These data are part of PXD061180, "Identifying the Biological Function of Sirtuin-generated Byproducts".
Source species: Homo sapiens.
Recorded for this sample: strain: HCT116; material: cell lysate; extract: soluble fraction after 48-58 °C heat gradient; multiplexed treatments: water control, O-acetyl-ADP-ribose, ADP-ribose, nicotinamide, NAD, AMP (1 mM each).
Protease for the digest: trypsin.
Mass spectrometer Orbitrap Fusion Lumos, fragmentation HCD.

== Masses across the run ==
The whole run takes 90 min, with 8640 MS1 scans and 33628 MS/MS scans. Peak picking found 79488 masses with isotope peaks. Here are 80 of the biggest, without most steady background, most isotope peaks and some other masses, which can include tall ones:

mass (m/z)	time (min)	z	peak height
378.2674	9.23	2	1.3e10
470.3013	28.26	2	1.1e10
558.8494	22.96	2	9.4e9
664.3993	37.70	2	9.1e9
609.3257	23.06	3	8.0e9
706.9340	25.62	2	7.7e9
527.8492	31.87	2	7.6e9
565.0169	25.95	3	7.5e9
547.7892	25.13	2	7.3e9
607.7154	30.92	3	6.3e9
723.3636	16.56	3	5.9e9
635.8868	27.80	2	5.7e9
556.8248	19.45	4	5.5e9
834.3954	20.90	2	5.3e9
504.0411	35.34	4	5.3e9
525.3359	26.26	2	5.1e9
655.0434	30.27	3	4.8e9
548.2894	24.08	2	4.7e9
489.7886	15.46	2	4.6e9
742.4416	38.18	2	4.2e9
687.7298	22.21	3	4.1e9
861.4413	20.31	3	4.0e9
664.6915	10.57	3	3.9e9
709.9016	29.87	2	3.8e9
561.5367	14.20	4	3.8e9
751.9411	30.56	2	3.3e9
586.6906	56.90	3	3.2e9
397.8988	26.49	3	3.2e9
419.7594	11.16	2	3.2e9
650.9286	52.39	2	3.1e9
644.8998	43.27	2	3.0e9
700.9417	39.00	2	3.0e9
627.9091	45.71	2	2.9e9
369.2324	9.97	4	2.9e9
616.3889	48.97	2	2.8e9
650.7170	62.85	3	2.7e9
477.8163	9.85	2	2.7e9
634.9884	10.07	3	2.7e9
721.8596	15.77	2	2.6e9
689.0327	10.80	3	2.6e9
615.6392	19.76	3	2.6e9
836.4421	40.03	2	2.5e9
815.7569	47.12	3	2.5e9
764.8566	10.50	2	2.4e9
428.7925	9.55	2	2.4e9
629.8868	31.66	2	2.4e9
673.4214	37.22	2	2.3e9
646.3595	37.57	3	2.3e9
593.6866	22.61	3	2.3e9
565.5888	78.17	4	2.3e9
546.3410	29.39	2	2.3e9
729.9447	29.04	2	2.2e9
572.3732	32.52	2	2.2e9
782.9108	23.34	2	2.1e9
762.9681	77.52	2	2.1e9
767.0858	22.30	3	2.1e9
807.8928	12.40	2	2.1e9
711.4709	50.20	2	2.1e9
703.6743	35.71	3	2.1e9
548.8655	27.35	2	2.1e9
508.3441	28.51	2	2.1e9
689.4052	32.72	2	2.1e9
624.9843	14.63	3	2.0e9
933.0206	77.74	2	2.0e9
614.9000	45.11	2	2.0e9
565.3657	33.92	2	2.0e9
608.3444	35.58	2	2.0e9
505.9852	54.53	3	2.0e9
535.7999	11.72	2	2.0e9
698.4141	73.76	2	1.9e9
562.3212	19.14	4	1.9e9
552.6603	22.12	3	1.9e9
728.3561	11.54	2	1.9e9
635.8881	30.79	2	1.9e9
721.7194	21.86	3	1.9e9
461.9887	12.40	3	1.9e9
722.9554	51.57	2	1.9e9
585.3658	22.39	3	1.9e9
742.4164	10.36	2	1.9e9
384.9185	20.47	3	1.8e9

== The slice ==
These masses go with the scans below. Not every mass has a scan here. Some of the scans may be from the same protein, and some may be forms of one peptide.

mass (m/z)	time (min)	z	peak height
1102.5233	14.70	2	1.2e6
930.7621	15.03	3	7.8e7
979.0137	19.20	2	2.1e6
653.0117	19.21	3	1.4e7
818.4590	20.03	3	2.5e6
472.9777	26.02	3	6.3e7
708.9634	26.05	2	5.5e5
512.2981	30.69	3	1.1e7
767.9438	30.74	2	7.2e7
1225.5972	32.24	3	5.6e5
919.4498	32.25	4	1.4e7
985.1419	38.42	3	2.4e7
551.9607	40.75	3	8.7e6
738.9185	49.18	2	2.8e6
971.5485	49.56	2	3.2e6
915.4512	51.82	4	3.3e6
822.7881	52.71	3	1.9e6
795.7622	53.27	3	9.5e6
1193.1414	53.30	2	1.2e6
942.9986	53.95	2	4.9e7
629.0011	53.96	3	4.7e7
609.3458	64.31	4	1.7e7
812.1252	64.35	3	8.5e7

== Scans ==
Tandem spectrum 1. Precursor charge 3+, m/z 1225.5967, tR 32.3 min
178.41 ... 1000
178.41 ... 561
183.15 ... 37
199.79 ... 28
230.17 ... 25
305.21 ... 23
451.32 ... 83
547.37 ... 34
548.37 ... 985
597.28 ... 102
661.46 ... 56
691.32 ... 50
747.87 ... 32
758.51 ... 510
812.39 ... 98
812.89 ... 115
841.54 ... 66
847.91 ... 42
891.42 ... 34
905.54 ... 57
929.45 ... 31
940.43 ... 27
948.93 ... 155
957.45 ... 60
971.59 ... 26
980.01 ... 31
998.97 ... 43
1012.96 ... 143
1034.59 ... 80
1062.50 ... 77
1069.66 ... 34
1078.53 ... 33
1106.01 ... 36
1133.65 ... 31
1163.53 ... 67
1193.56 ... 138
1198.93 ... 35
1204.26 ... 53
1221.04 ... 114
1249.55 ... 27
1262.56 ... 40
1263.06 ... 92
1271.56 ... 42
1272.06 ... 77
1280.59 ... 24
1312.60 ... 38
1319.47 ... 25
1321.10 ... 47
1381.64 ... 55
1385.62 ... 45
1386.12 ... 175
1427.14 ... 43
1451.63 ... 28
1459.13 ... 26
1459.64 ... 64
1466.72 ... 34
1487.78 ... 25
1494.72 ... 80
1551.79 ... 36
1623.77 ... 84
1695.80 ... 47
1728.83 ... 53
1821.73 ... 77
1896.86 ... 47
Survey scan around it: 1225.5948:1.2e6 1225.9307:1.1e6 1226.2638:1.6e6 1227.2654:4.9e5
Peptide matches:
1. [TMTpro]-TREEEEDSTIEASDQVSDDTVEM[Oxidation]PLPK[TMTpro]: 99%
Marked peaks: 305.21 [cleaved tag]; 451.32 [y1]; 548.37 [y2]; 597.28 [b7(2+)]; 661.46 [y3]; 691.32 [b9(2+)]; 747.87 [b10(2+)]; 758.51 [y4]; 812.39 [b11(2+)]; 812.89 [b11(2+) M+1]; 841.54 [y5-64]; 847.91 [b12(2+)]; 891.42 [b13(2+)]; 905.54 [y5]; 948.93 [b14(2+)]; 1012.96 [b15(2+)]; 1034.59 [y6]; 1062.50 [b16(2+)]; 1069.66 [y7-64]; 1078.53 [b6]; 1106.01 [b17(2+)]; 1133.65 [y7]; 1163.53 [b18(2+)]; 1193.56 [b7]; 1204.26 [precursor-64(3+)]; 1221.04 [b19(2+)]; 1263.06 [b20-17(2+)]; 1271.56 [b20(2+)]; 1272.06 [b20(2+) M+1]; 1280.59 [b8]; 1321.10 [b21(2+)]; 1381.64 [b9]; 1385.62 [b22(2+)]; 1459.13 [b23(2+)]; 1459.64 [b23(2+) M+1]; 1487.78 [y11-64]; 1494.72 [b10]; 1551.79 [y11]; 1623.77 [b11]; 1896.86 [b14]

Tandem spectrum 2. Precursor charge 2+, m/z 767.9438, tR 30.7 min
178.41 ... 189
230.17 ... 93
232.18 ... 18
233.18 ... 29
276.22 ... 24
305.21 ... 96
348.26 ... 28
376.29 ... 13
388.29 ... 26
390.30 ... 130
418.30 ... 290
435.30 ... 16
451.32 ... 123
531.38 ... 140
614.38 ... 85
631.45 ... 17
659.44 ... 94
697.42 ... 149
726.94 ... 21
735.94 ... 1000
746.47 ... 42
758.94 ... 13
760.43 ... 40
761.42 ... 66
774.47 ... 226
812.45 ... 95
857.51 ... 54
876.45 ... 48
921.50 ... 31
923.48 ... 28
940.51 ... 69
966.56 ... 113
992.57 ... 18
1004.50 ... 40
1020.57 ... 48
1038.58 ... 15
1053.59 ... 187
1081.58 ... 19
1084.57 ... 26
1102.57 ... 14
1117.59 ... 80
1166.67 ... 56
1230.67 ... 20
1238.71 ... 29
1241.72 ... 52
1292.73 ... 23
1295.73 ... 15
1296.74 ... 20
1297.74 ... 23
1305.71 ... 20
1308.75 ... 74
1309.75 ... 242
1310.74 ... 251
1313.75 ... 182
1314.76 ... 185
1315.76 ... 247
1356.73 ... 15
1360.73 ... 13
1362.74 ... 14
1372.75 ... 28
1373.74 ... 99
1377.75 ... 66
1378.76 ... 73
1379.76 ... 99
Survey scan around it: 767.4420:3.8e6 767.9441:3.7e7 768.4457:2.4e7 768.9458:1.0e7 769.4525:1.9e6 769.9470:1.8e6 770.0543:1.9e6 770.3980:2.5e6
Peptide matches:
1. [TMTpro]-ILQDM[Oxidation]YK[TMTpro]: 99%
Marked peaks: 305.21 [cleaved tag]; 390.30 [a1]; 418.30 [b1]; 451.32 [y1]; 531.38 [b2]; 614.38 [y2]; 631.45 [a3]; 659.44 [b3]; 697.42 [y3-64]; 735.94 [precursor-64(2+)]; 746.47 [a4]; 758.94 [precursor-18(2+)]; 761.42 [y3]; 774.47 [b4]; 812.45 [y4-64]; 857.51 [b5-64]; 876.45 [y4]; 921.50 [b5]; 940.51 [y5-64]; 1004.50 [y5]; 1020.57 [b6-64]; 1053.59 [y6-64]; 1084.57 [b6]; 1117.59 [y6]

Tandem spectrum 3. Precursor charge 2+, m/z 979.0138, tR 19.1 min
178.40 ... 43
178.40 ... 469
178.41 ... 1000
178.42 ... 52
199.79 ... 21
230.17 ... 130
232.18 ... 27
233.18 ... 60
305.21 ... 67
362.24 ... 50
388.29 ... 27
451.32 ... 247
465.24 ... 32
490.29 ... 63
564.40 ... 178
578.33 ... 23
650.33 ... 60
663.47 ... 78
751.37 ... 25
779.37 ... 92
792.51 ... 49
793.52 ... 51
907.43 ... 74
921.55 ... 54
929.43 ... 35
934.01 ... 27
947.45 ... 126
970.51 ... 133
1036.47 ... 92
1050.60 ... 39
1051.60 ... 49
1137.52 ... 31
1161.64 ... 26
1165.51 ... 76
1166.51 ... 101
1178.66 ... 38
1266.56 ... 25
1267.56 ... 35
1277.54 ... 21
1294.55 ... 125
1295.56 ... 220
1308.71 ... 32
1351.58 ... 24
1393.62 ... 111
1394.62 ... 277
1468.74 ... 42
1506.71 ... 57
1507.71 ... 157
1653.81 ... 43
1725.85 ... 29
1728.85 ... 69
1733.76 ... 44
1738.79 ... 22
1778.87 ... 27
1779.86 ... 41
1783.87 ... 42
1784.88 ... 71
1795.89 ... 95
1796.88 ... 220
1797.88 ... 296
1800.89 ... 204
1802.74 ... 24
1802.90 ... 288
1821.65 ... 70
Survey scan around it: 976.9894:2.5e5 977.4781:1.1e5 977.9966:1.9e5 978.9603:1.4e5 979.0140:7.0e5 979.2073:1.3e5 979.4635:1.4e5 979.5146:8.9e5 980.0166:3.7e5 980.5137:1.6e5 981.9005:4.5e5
Peptide matches:
1. [TMTpro]-GQC[Carbamidomethyl]EQEEEVLK[TMTpro]: 99%
Marked peaks: 305.21 [cleaved tag]; 362.24 [b1]; 451.32 [y1]; 490.29 [b2]; 564.40 [y2]; 650.33 [b3]; 663.47 [y3]; 751.37 [a4]; 779.37 [b4]; 792.51 [y4]; 793.52 [y4 M+1]; 907.43 [b5]; 921.55 [y5]; 970.51 [precursor-17(2+)]; 1036.47 [b6]; 1050.60 [y6]; 1051.60 [y6 M+1]; 1137.52 [a7]; 1161.64 [y7-17]; 1165.51 [b7]; 1166.51 [b7 M+1]; 1178.66 [y7]; 1266.56 [a8]; 1267.56 [a8 M+1]; 1277.54 [b8-17]; 1294.55 [b8]; 1393.62 [b9]; 1506.71 [b10]

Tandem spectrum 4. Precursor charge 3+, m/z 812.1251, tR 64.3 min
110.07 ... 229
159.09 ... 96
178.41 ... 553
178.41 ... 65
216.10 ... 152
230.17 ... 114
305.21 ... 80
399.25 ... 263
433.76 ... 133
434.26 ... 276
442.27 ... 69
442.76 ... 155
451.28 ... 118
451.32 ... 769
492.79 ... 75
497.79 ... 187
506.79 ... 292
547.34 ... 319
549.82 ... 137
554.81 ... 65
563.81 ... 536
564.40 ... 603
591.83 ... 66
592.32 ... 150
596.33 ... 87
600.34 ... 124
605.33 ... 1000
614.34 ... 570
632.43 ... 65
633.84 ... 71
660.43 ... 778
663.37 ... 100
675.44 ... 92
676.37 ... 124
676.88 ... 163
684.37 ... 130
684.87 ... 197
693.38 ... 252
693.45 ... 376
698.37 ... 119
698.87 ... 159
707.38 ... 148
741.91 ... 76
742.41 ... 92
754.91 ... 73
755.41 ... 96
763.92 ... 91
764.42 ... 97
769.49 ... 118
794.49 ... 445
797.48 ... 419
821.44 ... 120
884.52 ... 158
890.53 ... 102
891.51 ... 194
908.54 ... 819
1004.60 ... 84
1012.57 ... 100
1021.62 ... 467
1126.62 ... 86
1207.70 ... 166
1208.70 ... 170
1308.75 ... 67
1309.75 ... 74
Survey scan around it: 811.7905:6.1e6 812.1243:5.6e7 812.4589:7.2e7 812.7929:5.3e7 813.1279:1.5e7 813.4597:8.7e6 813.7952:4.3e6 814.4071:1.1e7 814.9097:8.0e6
Peptide matches:
1. [TMTpro]-ELLHSQNTWLNTELK[TMTpro]: 99%
Marked peaks: 110.07 [imm. H]; 159.09 [imm. W]; 216.10 [int SQ]; 305.21 [cleaved tag]; 399.25 [b4(2+)]; 433.76 [b5-18(2+)]; 434.26 [b1]; 442.76 [b5(2+)]; 451.32 [y1]; 497.79 [b6-18(2+)]; 506.79 [b6(2+)]; 547.34 [b2]; 554.81 [b7-18(2+)]; 563.81 [b7(2+)]; 564.40 [y2]; 605.33 [b8-18(2+)]; 614.34 [b8(2+)]; 632.43 [a3]; 660.43 [b3]; 675.44 [y3-18]; 693.45 [y3]; 698.37 [b9-18(2+)]; 698.87 [b9-18(2+) M+1]; 707.38 [b9(2+)]; 754.91 [b10-18(2+)]; 755.41 [b10-18(2+) M+1]; 763.92 [b10(2+)]; 764.42 [b10(2+) M+1]; 769.49 [a4]; 794.49 [y4]; 797.48 [b4]; 884.52 [b5]; 890.53 [y5-18]; 891.51 [y5-17]; 908.54 [y5]; 1004.60 [y6-17]; 1012.57 [b6]; 1021.62 [y6]; 1126.62 [b7]; 1207.70 [y7]; 1208.70 [y7 M+1]; 1308.75 [y8]; 1309.75 [y8 M+1]

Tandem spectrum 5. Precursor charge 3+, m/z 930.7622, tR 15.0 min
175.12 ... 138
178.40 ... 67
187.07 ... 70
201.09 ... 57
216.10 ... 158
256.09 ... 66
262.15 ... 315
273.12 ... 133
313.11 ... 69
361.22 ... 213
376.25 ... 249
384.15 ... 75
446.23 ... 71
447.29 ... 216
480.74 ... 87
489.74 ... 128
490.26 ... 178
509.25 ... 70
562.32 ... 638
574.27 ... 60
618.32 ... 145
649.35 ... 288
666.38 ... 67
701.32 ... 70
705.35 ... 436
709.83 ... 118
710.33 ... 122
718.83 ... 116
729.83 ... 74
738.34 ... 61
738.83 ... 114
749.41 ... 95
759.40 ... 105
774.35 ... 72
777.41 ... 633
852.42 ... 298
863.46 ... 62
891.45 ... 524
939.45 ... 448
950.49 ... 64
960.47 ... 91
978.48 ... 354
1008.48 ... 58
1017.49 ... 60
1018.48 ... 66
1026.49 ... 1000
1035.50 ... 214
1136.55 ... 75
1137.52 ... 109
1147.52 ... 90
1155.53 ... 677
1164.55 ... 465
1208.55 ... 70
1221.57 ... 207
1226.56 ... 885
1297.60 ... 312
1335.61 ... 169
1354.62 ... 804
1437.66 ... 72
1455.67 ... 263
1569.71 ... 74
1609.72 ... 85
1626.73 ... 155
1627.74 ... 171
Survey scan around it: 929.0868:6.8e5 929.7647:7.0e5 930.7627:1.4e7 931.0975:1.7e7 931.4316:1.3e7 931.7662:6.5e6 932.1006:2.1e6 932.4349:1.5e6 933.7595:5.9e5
Peptide matches:
1. [TMTpro]-AADSQNSGEGNTGAAESSFSQEVSR: 99%
Marked peaks: 175.12 [y1]; 187.07 [int AD]; 201.09 [int AE]; 216.10 [int SQ]; 262.15 [y2]; 273.12 [int GNT]; 361.22 [y3]; 376.25 [b1]; 447.29 [b2]; 490.26 [y4]; 562.32 [b3]; 618.32 [y5]; 649.35 [b4]; 705.35 [y6]; 749.41 [a5]; 759.40 [b5-18]; 777.41 [b5]; 852.42 [y7]; 863.46 [a6]; 891.45 [b6]; 939.45 [y8]; 950.49 [a7]; 960.47 [b7-18]; 978.48 [b7]; 1008.48 [y9-18]; 1017.49 [b8-18]; 1018.48 [b8-17]; 1026.49 [y9]; 1035.50 [b8]; 1136.55 [a9]; 1137.52 [y10-18]; 1147.52 [b9-17]; 1155.53 [y10]; 1164.55 [b9]; 1208.55 [y11-18]; 1221.57 [b10]; 1226.56 [y11]; 1297.60 [y12]; 1335.61 [b11]; 1354.62 [y13]; 1437.66 [y14-18]; 1455.67 [y14]; 1569.71 [y15]; 1609.72 [y16-17]; 1626.73 [y16]; 1627.74 [y16 M+1]

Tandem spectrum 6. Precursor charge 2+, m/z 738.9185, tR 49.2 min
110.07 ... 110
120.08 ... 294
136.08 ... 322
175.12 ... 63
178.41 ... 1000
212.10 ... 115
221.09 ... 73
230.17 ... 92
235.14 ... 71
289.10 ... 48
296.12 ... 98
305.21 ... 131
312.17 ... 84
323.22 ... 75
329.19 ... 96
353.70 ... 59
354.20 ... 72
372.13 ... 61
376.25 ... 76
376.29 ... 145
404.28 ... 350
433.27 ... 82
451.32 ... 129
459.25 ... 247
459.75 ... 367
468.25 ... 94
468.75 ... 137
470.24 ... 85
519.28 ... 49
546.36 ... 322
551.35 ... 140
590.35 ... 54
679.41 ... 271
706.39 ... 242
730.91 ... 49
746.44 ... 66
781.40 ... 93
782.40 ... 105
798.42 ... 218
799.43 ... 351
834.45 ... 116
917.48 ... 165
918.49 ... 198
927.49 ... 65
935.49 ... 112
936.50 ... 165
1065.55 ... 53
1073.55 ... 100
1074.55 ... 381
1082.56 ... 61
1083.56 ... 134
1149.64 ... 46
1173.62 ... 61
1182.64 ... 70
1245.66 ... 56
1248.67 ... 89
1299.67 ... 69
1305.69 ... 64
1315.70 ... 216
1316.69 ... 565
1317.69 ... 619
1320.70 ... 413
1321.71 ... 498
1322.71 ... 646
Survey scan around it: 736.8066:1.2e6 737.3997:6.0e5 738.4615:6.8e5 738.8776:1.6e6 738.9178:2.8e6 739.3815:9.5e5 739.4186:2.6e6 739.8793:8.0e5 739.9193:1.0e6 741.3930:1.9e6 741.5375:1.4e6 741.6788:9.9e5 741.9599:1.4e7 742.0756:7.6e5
Peptide matches:
1. [TMTpro]-VFQPPFQPGR: 98%
Marked peaks: 120.08 [imm. F]; 175.12 [y1]; 305.21 [cleaved tag]; 312.17 [y3-17]; 329.19 [y3]; 376.29 [a1]; 404.28 [b1]; 551.35 [b2]; 679.41 [b3]; 781.40 [y7-17]; 798.42 [y7]; 1073.55 [y9]

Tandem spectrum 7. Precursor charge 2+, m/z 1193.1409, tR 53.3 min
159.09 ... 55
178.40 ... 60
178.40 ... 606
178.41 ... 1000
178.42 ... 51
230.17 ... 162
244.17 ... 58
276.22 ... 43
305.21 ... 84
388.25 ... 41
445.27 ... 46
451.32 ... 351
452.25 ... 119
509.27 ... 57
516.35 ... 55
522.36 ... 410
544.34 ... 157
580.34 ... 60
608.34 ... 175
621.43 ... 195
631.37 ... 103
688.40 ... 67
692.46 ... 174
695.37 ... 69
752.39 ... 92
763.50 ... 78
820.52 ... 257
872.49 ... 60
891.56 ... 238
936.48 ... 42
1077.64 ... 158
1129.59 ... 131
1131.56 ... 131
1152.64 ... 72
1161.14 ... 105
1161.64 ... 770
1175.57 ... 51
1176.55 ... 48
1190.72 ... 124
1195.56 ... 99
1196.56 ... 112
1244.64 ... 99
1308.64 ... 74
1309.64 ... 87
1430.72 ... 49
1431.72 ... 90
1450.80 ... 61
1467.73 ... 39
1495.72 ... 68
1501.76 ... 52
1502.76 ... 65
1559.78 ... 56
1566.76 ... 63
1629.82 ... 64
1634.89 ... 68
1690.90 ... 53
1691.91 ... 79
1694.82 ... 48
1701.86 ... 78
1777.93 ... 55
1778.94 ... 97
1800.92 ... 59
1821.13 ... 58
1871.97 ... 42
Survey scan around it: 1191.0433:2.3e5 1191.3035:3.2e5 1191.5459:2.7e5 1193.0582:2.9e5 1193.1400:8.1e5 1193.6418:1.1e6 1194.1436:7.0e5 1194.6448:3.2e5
Peptide matches:
1. [TMTpro]-M[Oxidation]GVSGPSGSDLWAGAAVAK[TMTpro]: 99%
Marked peaks: 159.09 [imm. W]; 305.21 [cleaved tag]; 445.27 [b2-64]; 451.32 [y1]; 452.25 [b1]; 509.27 [b2]; 522.36 [y2]; 544.34 [b3-64]; 580.34 [a3]; 608.34 [b3]; 621.43 [y3]; 631.37 [b4-64]; 688.40 [b5-64]; 692.46 [y4]; 695.37 [b4]; 752.39 [b5]; 763.50 [y5]; 820.52 [y6]; 891.56 [y7]; 936.48 [b7]; 1077.64 [y8]; 1131.56 [b10-64]; 1161.14 [precursor-64(2+)]; 1190.72 [y9]; 1195.56 [b10]; 1196.56 [b10 M+1]; 1244.64 [b11-64]; 1308.64 [b11]; 1309.64 [b11 M+1]; 1430.72 [b12-64]; 1501.76 [b13-64]; 1502.76 [b13-64 M+1]; 1629.82 [b15-64]; 1690.90 [y15]; 1691.91 [y15 M+1]; 1777.93 [y16]; 1778.94 [y16 M+1]

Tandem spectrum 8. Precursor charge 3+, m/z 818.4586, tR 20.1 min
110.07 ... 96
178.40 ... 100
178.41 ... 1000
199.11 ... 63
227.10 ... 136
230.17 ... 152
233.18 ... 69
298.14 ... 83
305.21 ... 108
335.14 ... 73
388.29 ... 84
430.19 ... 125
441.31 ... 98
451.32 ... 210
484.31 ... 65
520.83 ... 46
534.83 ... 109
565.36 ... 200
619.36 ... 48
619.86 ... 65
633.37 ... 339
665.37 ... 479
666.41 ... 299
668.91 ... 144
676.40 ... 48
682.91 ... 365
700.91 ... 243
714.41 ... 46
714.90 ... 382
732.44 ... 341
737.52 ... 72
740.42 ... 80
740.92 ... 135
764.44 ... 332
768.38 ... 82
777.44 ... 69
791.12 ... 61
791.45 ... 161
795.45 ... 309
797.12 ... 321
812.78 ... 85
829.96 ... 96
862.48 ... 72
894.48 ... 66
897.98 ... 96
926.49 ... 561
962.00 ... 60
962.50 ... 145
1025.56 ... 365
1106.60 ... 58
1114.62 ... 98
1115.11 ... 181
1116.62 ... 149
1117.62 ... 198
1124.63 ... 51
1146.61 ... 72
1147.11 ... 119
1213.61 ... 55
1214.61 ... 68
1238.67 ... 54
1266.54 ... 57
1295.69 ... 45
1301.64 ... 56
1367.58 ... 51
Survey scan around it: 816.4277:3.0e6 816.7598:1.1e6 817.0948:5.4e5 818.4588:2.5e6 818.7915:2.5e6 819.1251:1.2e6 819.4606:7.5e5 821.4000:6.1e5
Peptide matches:
1. [TMTpro]-K[TMTpro]TETM[Oxidation]NVVMETNK[TMTpro]: 99%
Marked peaks: 305.21 [cleaved tag]; 451.32 [y1]; 484.31 [b3(2+)]; 534.83 [b4(2+)]; 565.36 [y2]; 665.37 [b6(2+)]; 666.41 [y3]; 714.90 [b7(2+)]; 737.52 [b1]; 764.44 [b8(2+)]; 777.44 [y4-18]; 795.45 [y4]; 797.12 [precursor-64(3+)]; 812.78 [precursor-17(3+)]; 829.96 [b9(2+)]; 894.48 [b10(2+)]; 926.49 [y5]; 1025.56 [y6]; 1124.63 [y7]; 1238.67 [y8]

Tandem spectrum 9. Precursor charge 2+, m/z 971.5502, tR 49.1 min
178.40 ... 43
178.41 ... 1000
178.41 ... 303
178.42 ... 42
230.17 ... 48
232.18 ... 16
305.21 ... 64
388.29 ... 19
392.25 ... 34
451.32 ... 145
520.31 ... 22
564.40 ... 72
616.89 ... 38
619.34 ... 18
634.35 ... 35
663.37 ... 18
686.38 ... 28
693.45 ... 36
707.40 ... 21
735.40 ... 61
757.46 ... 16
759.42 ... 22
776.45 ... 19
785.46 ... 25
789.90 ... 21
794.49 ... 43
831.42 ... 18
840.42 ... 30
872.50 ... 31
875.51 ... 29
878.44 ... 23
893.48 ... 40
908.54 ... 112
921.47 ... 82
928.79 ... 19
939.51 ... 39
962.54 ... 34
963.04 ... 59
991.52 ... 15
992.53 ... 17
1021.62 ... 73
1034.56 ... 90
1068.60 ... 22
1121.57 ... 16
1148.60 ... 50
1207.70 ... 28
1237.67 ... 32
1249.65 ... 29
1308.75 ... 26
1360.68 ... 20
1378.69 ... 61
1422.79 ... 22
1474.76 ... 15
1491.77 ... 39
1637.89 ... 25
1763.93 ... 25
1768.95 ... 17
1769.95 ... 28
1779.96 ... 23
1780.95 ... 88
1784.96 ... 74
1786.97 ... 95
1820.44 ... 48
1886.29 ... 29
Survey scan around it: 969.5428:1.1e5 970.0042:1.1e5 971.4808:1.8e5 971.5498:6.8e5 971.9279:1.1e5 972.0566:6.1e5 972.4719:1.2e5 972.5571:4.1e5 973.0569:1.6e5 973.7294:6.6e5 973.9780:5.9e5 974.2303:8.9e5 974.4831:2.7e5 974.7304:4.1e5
Against scan 4, this peptide measures about 492.27 Da lighter. Recurring here: scan 4's y1, y2, y3, y4, y5, y6, y7 and y8. Moved by the same mass: scan 4's b5 to 392.25 (b1 here), b6 to 520.31 (b2 here), b7 to 634.35 (b3 here).
Peptide matches:
1. [TMTpro]-SQNTWLNTELK[TMTpro]: 99%
Marked peaks: 305.21 [cleaved tag]; 392.25 [b1]; 451.32 [y1]; 520.31 [b2]; 564.40 [y2]; 634.35 [b3]; 693.45 [y3]; 707.40 [a4]; 735.40 [b4]; 794.49 [y4]; 893.48 [a5]; 908.54 [y5]; 921.47 [b5]; 962.54 [precursor-18(2+)]; 963.04 [precursor-17(2+)]; 1021.62 [y6]; 1034.56 [b6]; 1148.60 [b7]; 1207.70 [y7]; 1249.65 [b8]; 1308.75 [y8]; 1360.68 [b9-18]; 1378.69 [b9]; 1422.79 [y9]; 1474.76 [b10-17]; 1491.77 [b10]

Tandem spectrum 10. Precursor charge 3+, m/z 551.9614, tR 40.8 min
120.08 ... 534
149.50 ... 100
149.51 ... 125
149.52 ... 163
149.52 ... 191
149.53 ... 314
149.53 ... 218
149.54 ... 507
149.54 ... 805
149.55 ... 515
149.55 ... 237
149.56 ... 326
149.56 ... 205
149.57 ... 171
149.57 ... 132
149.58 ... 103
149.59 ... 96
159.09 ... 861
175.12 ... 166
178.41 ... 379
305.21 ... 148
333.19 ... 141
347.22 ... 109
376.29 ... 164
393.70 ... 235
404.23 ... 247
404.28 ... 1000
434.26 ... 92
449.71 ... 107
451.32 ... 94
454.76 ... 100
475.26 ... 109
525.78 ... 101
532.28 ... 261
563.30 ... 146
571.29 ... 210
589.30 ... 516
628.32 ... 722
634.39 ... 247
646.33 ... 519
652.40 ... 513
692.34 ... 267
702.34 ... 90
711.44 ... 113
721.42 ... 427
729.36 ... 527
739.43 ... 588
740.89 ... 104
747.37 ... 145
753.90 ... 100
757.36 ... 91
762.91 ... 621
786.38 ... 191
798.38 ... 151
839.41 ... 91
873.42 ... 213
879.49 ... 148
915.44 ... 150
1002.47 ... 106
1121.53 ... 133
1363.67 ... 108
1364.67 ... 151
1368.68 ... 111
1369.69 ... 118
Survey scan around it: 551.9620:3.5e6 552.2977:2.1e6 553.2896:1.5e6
Peptide matches: unknown

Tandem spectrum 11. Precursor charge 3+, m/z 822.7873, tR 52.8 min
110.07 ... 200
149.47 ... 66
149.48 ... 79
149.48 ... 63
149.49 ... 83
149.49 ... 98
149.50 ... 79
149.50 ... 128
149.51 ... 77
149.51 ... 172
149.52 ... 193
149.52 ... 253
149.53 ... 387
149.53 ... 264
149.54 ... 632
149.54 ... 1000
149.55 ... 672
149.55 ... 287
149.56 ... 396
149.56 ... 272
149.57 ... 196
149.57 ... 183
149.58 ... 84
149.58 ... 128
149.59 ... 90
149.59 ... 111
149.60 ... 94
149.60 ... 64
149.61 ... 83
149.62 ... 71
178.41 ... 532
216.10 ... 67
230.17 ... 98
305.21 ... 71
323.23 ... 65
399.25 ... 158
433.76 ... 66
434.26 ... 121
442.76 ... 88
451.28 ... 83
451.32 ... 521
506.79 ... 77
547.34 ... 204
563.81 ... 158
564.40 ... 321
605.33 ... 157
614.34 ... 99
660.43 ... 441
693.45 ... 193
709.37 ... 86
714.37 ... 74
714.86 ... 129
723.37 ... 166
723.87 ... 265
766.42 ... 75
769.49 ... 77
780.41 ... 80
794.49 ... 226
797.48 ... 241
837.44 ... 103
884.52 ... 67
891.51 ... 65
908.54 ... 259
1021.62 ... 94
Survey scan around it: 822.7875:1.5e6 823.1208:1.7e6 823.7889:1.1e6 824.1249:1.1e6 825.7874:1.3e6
Relative to scan 4, this peptide measures about 31.99 Da heavier. Shared peaks include scan 4's b7(2+), b8(2+), y1, y2, y3, y4, y5 and y6. Shifted by that mass, divided by the ion's charge: that scan's b9(2+) to 723.37.
Peptide matches:
1. [TMTpro]-ELLHSQNTW[Dioxidation]LNTELK[TMTpro]: 90%
Marked peaks: 110.07 [imm. H]; 305.21 [cleaved tag]; 399.25 [b4(2+)]; 433.76 [b5-18(2+)]; 434.26 [b1]; 442.76 [b5(2+)]; 451.32 [y1]; 506.79 [b6(2+)]; 547.34 [b2]; 563.81 [b7(2+)]; 564.40 [y2]; 605.33 [b8-18(2+)]; 614.34 [b8(2+)]; 660.43 [b3]; 693.45 [y3]; 714.37 [b9-18(2+)]; 714.86 [b9-17(2+)]; 723.37 [b9(2+)]; 723.87 [b9(2+) M+1]; 769.49 [a4]; 794.49 [y4]; 797.48 [b4]; 884.52 [b5]; 891.51 [y5-17]; 908.54 [y5]; 1021.62 [y6]

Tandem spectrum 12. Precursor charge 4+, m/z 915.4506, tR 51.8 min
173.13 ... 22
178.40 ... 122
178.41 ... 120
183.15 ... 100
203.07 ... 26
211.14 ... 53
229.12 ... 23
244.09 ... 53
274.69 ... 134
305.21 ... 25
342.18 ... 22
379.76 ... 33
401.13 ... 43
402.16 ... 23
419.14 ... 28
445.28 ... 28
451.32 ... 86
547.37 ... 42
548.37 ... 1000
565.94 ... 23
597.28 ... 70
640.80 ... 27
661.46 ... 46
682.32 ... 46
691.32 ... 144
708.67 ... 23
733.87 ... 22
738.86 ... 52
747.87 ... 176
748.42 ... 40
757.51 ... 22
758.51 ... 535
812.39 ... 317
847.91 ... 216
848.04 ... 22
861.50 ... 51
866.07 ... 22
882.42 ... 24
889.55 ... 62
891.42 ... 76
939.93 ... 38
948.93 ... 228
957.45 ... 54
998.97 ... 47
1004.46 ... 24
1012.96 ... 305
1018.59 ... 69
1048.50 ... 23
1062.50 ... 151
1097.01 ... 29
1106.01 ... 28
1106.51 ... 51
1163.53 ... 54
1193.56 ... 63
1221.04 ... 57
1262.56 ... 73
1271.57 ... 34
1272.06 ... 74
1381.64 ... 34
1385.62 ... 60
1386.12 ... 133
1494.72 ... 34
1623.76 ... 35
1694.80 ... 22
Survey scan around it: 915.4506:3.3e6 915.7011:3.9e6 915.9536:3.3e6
Against scan 1, this peptide measures about 15.99 Da lighter. The peaks in common include that scan's b18(2+), b19(2+), b20(2+), b22(2+), y1, y2, y3 and y4. Moved by the same mass: that scan's y5 to 889.55, y6 to 1018.59.
Peptide matches:
1. [TMTpro]-TREEEEDSTIEASDQVSDDTVEMPLPK[TMTpro]: 99%
Marked peaks: 183.15 [int PL-28]; 203.07 [int DS]; 211.14 [int PL]; 229.12 [int VE]; 244.09 [int DQ]; 274.69 [y2(2+)]; 305.21 [cleaved tag]; 342.18 [int MPL]; 379.76 [y4(2+)]; 402.16 [int ASDQ]; 419.14 [int SDDT]; 445.28 [y5(2+)]; 451.32 [y1]; 548.37 [y2]; 597.28 [b7(2+)]; 640.80 [b8(2+)]; 661.46 [y3]; 682.32 [b9-18(2+)]; 691.32 [b9(2+)]; 738.86 [b10-18(2+)]; 747.87 [b10(2+)]; 758.51 [y4]; 812.39 [b11(2+)]; 847.91 [b12(2+)]; 882.42 [b13-18(2+)]; 889.55 [y5]; 891.42 [b13(2+)]; 939.93 [b14-18(2+)]; 948.93 [b14(2+)]; 1004.46 [b15-17(2+)]; 1012.96 [b15(2+)]; 1018.59 [y6]; 1062.50 [b16(2+)]; 1097.01 [b17-18(2+)]; 1106.01 [b17(2+)]; 1106.51 [b17(2+) M+1]; 1163.53 [b18(2+)]; 1193.56 [b7]; 1221.04 [b19(2+)]; 1271.57 [b20(2+)]; 1272.06 [b20(2+) M+1]; 1381.64 [b9]; 1385.62 [b22(2+)]; 1386.12 [b22(2+) M+1]; 1494.72 [b10]; 1623.76 [b11]; 1694.80 [b12]

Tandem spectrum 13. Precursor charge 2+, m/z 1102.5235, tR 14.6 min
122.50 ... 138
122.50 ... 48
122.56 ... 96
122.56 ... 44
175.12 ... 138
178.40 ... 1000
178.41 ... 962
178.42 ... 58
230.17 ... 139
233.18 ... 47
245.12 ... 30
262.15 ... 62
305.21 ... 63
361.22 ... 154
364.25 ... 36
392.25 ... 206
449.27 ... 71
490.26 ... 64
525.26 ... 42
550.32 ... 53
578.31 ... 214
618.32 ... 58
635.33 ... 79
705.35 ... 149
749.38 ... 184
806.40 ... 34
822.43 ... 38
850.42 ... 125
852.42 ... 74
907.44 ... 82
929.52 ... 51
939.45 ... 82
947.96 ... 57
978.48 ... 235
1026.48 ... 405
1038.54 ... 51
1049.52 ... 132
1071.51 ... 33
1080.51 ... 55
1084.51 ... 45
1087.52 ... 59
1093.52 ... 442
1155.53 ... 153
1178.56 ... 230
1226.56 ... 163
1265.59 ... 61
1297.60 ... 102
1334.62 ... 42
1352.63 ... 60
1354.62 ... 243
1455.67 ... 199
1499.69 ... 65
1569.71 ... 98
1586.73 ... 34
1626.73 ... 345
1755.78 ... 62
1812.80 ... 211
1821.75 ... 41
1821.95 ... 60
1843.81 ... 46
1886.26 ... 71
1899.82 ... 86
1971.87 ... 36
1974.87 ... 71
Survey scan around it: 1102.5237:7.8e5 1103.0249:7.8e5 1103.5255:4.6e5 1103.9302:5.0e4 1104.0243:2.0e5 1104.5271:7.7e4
Compared with scan 5, the neutral mass is about 586.23 Da lighter. Recurring here: scan 5's y9, y10, y11, y12, y13, y14, y15 and y16. Moved by the same mass: scan 5's b7 to 392.25 (b1 here), b8 to 449.27 (b2 here), b9 to 578.31 (b3 here), b10 to 635.33 (b4 here), b11 to 749.38 (b5 here).
Peptide matches:
1. [TMTpro]-SGEGNTGAAESSFSQEVSR: 99%
Marked peaks: 175.12 [y1]; 245.12 [y2-17]; 262.15 [y2]; 305.21 [cleaved tag]; 361.22 [y3]; 364.25 [a1]; 392.25 [b1]; 449.27 [b2]; 490.26 [y4]; 550.32 [a3]; 578.31 [b3]; 618.32 [y5]; 635.33 [b4]; 705.35 [y6]; 749.38 [b5]; 822.43 [a6]; 850.42 [b6]; 852.42 [y7]; 907.44 [b7]; 939.45 [y8]; 978.48 [b8]; 1026.48 [y9]; 1049.52 [b9]; 1093.52 [precursor-18(2+)]; 1155.53 [y10]; 1178.56 [b10]; 1226.56 [y11]; 1265.59 [b11]; 1297.60 [y12]; 1334.62 [b12-18]; 1352.63 [b12]; 1354.62 [y13]; 1455.67 [y14]; 1499.69 [b13]; 1569.71 [y15]; 1586.73 [b14]; 1626.73 [y16]; 1755.78 [y17]; 1812.80 [y18]; 1843.81 [b16]

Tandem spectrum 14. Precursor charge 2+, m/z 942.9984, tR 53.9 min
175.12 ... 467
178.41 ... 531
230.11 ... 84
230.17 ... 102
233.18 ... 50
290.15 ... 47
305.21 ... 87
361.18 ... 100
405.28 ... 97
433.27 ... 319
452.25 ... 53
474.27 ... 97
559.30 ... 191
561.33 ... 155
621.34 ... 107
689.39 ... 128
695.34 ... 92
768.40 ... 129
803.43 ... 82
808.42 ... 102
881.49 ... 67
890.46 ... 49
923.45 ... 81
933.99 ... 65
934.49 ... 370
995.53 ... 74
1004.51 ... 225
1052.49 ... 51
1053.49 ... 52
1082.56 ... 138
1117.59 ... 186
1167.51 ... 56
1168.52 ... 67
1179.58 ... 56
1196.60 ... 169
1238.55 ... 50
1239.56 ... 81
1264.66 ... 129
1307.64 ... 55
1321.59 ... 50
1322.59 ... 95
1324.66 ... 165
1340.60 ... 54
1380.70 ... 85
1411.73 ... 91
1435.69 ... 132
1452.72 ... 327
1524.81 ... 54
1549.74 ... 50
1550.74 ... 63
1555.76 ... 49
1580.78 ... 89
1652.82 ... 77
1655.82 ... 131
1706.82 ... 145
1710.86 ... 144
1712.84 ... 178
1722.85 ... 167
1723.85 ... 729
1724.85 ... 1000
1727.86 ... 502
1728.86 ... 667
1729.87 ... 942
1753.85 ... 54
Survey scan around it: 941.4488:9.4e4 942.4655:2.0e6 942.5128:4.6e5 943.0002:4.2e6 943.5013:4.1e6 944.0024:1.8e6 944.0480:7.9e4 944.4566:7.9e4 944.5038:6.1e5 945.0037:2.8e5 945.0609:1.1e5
Peptide matches:
1. [TMTpro]-QQQNSNIFFLADR: 99%
Marked peaks: 175.12 [y1]; 290.15 [y2]; 305.21 [cleaved tag]; 361.18 [y3]; 405.28 [a1]; 433.27 [b1]; 474.27 [y4]; 561.33 [b2]; 621.34 [y5]; 689.39 [b3]; 768.40 [y6]; 803.43 [b4]; 881.49 [y7]; 890.46 [b5]; 933.99 [precursor-18(2+)]; 934.49 [precursor-17(2+)]; 995.53 [y8]; 1004.51 [b6]; 1082.56 [y9]; 1117.59 [b7]; 1179.58 [y10-17]; 1196.60 [y10]; 1264.66 [b8]; 1307.64 [y11-17]; 1324.66 [y11]; 1411.73 [b9]; 1435.69 [y12-17]; 1452.72 [y12]; 1524.81 [b10]

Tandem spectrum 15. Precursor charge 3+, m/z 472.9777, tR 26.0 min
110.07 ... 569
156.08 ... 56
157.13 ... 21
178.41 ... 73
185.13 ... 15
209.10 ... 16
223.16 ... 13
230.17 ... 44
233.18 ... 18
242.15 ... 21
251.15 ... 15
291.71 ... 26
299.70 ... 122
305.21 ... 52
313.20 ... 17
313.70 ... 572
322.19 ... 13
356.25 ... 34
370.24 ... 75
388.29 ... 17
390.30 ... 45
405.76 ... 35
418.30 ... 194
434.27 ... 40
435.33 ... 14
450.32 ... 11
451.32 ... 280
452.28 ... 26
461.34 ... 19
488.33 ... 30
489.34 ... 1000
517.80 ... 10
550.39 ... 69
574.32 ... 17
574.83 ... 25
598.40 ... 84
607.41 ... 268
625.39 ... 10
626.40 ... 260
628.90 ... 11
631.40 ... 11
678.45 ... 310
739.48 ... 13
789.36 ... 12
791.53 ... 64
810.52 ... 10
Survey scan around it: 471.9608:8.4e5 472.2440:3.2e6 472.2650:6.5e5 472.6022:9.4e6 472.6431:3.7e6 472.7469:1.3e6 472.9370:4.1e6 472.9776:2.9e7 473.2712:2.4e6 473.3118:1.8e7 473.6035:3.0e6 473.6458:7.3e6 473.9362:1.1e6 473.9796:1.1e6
Peptide matches:
1. [TMTpro]-IAHLAGVK[TMTpro]: 99%
Marked peaks: 110.07 [imm. H]; 157.13 [int LA-28]; 185.13 [int LA]; 209.10 [int AH]; 223.16 [int HL-28]; 242.15 [int LAG]; 251.15 [int HL]; 305.21 [cleaved tag]; 313.70 [b3(2+)]; 322.19 [int AHL]; 370.24 [b4(2+)]; 390.30 [a1]; 405.76 [b5(2+)]; 418.30 [b1]; 434.27 [b6(2+)]; 451.32 [y1]; 461.34 [a2]; 489.34 [b2]; 550.39 [y2]; 598.40 [a3]; 607.41 [y3]; 626.40 [b3]; 678.45 [y4]; 739.48 [b4]; 791.53 [y5]; 810.52 [b5]

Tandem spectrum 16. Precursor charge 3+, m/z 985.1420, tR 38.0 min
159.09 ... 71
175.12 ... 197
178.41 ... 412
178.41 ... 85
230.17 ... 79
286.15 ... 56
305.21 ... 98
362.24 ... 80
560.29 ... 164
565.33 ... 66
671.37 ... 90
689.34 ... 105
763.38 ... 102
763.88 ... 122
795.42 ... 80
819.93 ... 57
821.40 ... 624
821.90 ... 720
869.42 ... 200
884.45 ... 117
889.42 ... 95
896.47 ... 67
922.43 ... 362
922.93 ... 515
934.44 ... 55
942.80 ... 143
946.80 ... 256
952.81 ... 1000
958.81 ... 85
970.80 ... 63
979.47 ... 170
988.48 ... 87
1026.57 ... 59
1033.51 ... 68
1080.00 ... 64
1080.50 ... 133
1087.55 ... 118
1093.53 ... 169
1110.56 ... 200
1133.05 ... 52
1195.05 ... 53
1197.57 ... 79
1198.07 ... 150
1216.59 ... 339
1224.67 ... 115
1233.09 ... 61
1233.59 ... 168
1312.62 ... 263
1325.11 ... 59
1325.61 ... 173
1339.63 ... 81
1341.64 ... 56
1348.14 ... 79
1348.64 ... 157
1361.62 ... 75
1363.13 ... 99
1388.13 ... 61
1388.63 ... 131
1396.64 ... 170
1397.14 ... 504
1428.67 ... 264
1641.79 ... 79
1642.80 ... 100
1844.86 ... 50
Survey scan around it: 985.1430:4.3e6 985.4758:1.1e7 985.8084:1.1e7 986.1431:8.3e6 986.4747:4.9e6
Peptide matches:
1. [TMTpro]-PYTETVDSDGRPDEVVAEEAWQR: 99%
Marked peaks: 159.09 [imm. W]; 175.12 [y1]; 286.15 [y2-17]; 305.21 [cleaved tag]; 560.29 [y4]; 565.33 [b2]; 689.34 [y5]; 763.38 [b11(2+)]; 763.88 [b11(2+) M+1]; 795.42 [b4]; 821.40 [y14(2+)]; 821.90 [y14(2+) M+1]; 869.42 [b13(2+)]; 889.42 [y7]; 896.47 [b5]; 922.43 [y16(2+)]; 922.93 [y16(2+) M+1]; 979.47 [precursor-17(3+)]; 988.48 [y8]; 1080.00 [y19(2+)]; 1080.50 [y19(2+) M+1]; 1087.55 [y9]; 1110.56 [b7]; 1133.05 [b18(2+)]; 1195.05 [y21(2+)]; 1197.57 [b19(2+)]; 1198.07 [b19(2+) M+1]; 1216.59 [y10]; 1233.09 [b20(2+)]; 1233.59 [b20(2+) M+1]; 1312.62 [b9]; 1428.67 [y12]; 1641.79 [y14]; 1642.80 [y14 M+1]

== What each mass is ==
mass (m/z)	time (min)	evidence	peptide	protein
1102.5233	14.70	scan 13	[TMTpro]-SGEGNTGAAESSFSQEVSR	TPR
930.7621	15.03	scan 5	[TMTpro]-AADSQNSGEGNTGAAESSFSQEVSR	TPR
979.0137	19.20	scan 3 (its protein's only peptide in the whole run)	[TMTpro]-GQC[Carbamidomethyl]EQEEEVLK[TMTpro]	KDM3A (rests on one peptide)
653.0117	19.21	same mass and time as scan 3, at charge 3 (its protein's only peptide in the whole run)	[TMTpro]-GQC[Carbamidomethyl]EQEEEVLK[TMTpro]	KDM3A (rests on one peptide)
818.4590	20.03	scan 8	[TMTpro]-K[TMTpro]TETM[Oxidation]NVVMETNK[TMTpro]	TPR
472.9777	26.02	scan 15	[TMTpro]-IAHLAGVK[TMTpro]	TPR
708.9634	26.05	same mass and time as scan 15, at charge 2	[TMTpro]-IAHLAGVK[TMTpro]	TPR
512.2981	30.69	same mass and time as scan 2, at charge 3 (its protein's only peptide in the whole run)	[TMTpro]-ILQDM[Oxidation]YK[TMTpro]	THUMPD1 (rests on one peptide)
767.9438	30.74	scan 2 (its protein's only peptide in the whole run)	[TMTpro]-ILQDM[Oxidation]YK[TMTpro]	THUMPD1 (rests on one peptide)
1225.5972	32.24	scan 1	[TMTpro]-TREEEEDSTIEASDQVSDDTVEM[Oxidation]PLPK[TMTpro]	TPR
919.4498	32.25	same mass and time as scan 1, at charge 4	[TMTpro]-TREEEEDSTIEASDQVSDDTVEM[Oxidation]PLPK[TMTpro]	TPR
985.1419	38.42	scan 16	[TMTpro]-PYTETVDSDGRPDEVVAEEAWQR	USP19
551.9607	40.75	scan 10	unlabelled	-
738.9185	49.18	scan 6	[TMTpro]-VFQPPFQPGR	USP19
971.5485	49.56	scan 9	[TMTpro]-SQNTWLNTELK[TMTpro]	TPR
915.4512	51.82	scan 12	[TMTpro]-TREEEEDSTIEASDQVSDDTVEMPLPK[TMTpro]	TPR
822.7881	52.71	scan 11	[TMTpro]-ELLHSQNTW[Dioxidation]LNTELK[TMTpro]	TPR
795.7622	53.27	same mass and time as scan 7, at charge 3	[TMTpro]-M[Oxidation]GVSGPSGSDLWAGAAVAK[TMTpro]	PASK
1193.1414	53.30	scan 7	[TMTpro]-M[Oxidation]GVSGPSGSDLWAGAAVAK[TMTpro]	PASK
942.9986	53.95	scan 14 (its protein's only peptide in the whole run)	[TMTpro]-QQQNSNIFFLADR	ASDURF (rests on one peptide)
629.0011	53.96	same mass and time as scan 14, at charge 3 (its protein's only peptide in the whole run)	[TMTpro]-QQQNSNIFFLADR	ASDURF (rests on one peptide)
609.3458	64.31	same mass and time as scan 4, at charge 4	[TMTpro]-ELLHSQNTWLNTELK[TMTpro]	TPR
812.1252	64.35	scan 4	[TMTpro]-ELLHSQNTWLNTELK[TMTpro]	TPR

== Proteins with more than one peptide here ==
- Scans 1, 4, 5, 8, 9, 11, 12, 13 and 15: 7 peptides of Nucleoprotein TPR (TPR, P12270). These scans cover residues 188-202, 1265-1277, 1564-1571, 1831-1857 and 2031-2055 of its 2363 residues.
- Scans 6 and 16: 2 peptides of Ubiquitin carboxyl-terminal hydrolase 19 (USP19, O94966). These scans cover residues 611-633 and 870-879 of its 1318 residues.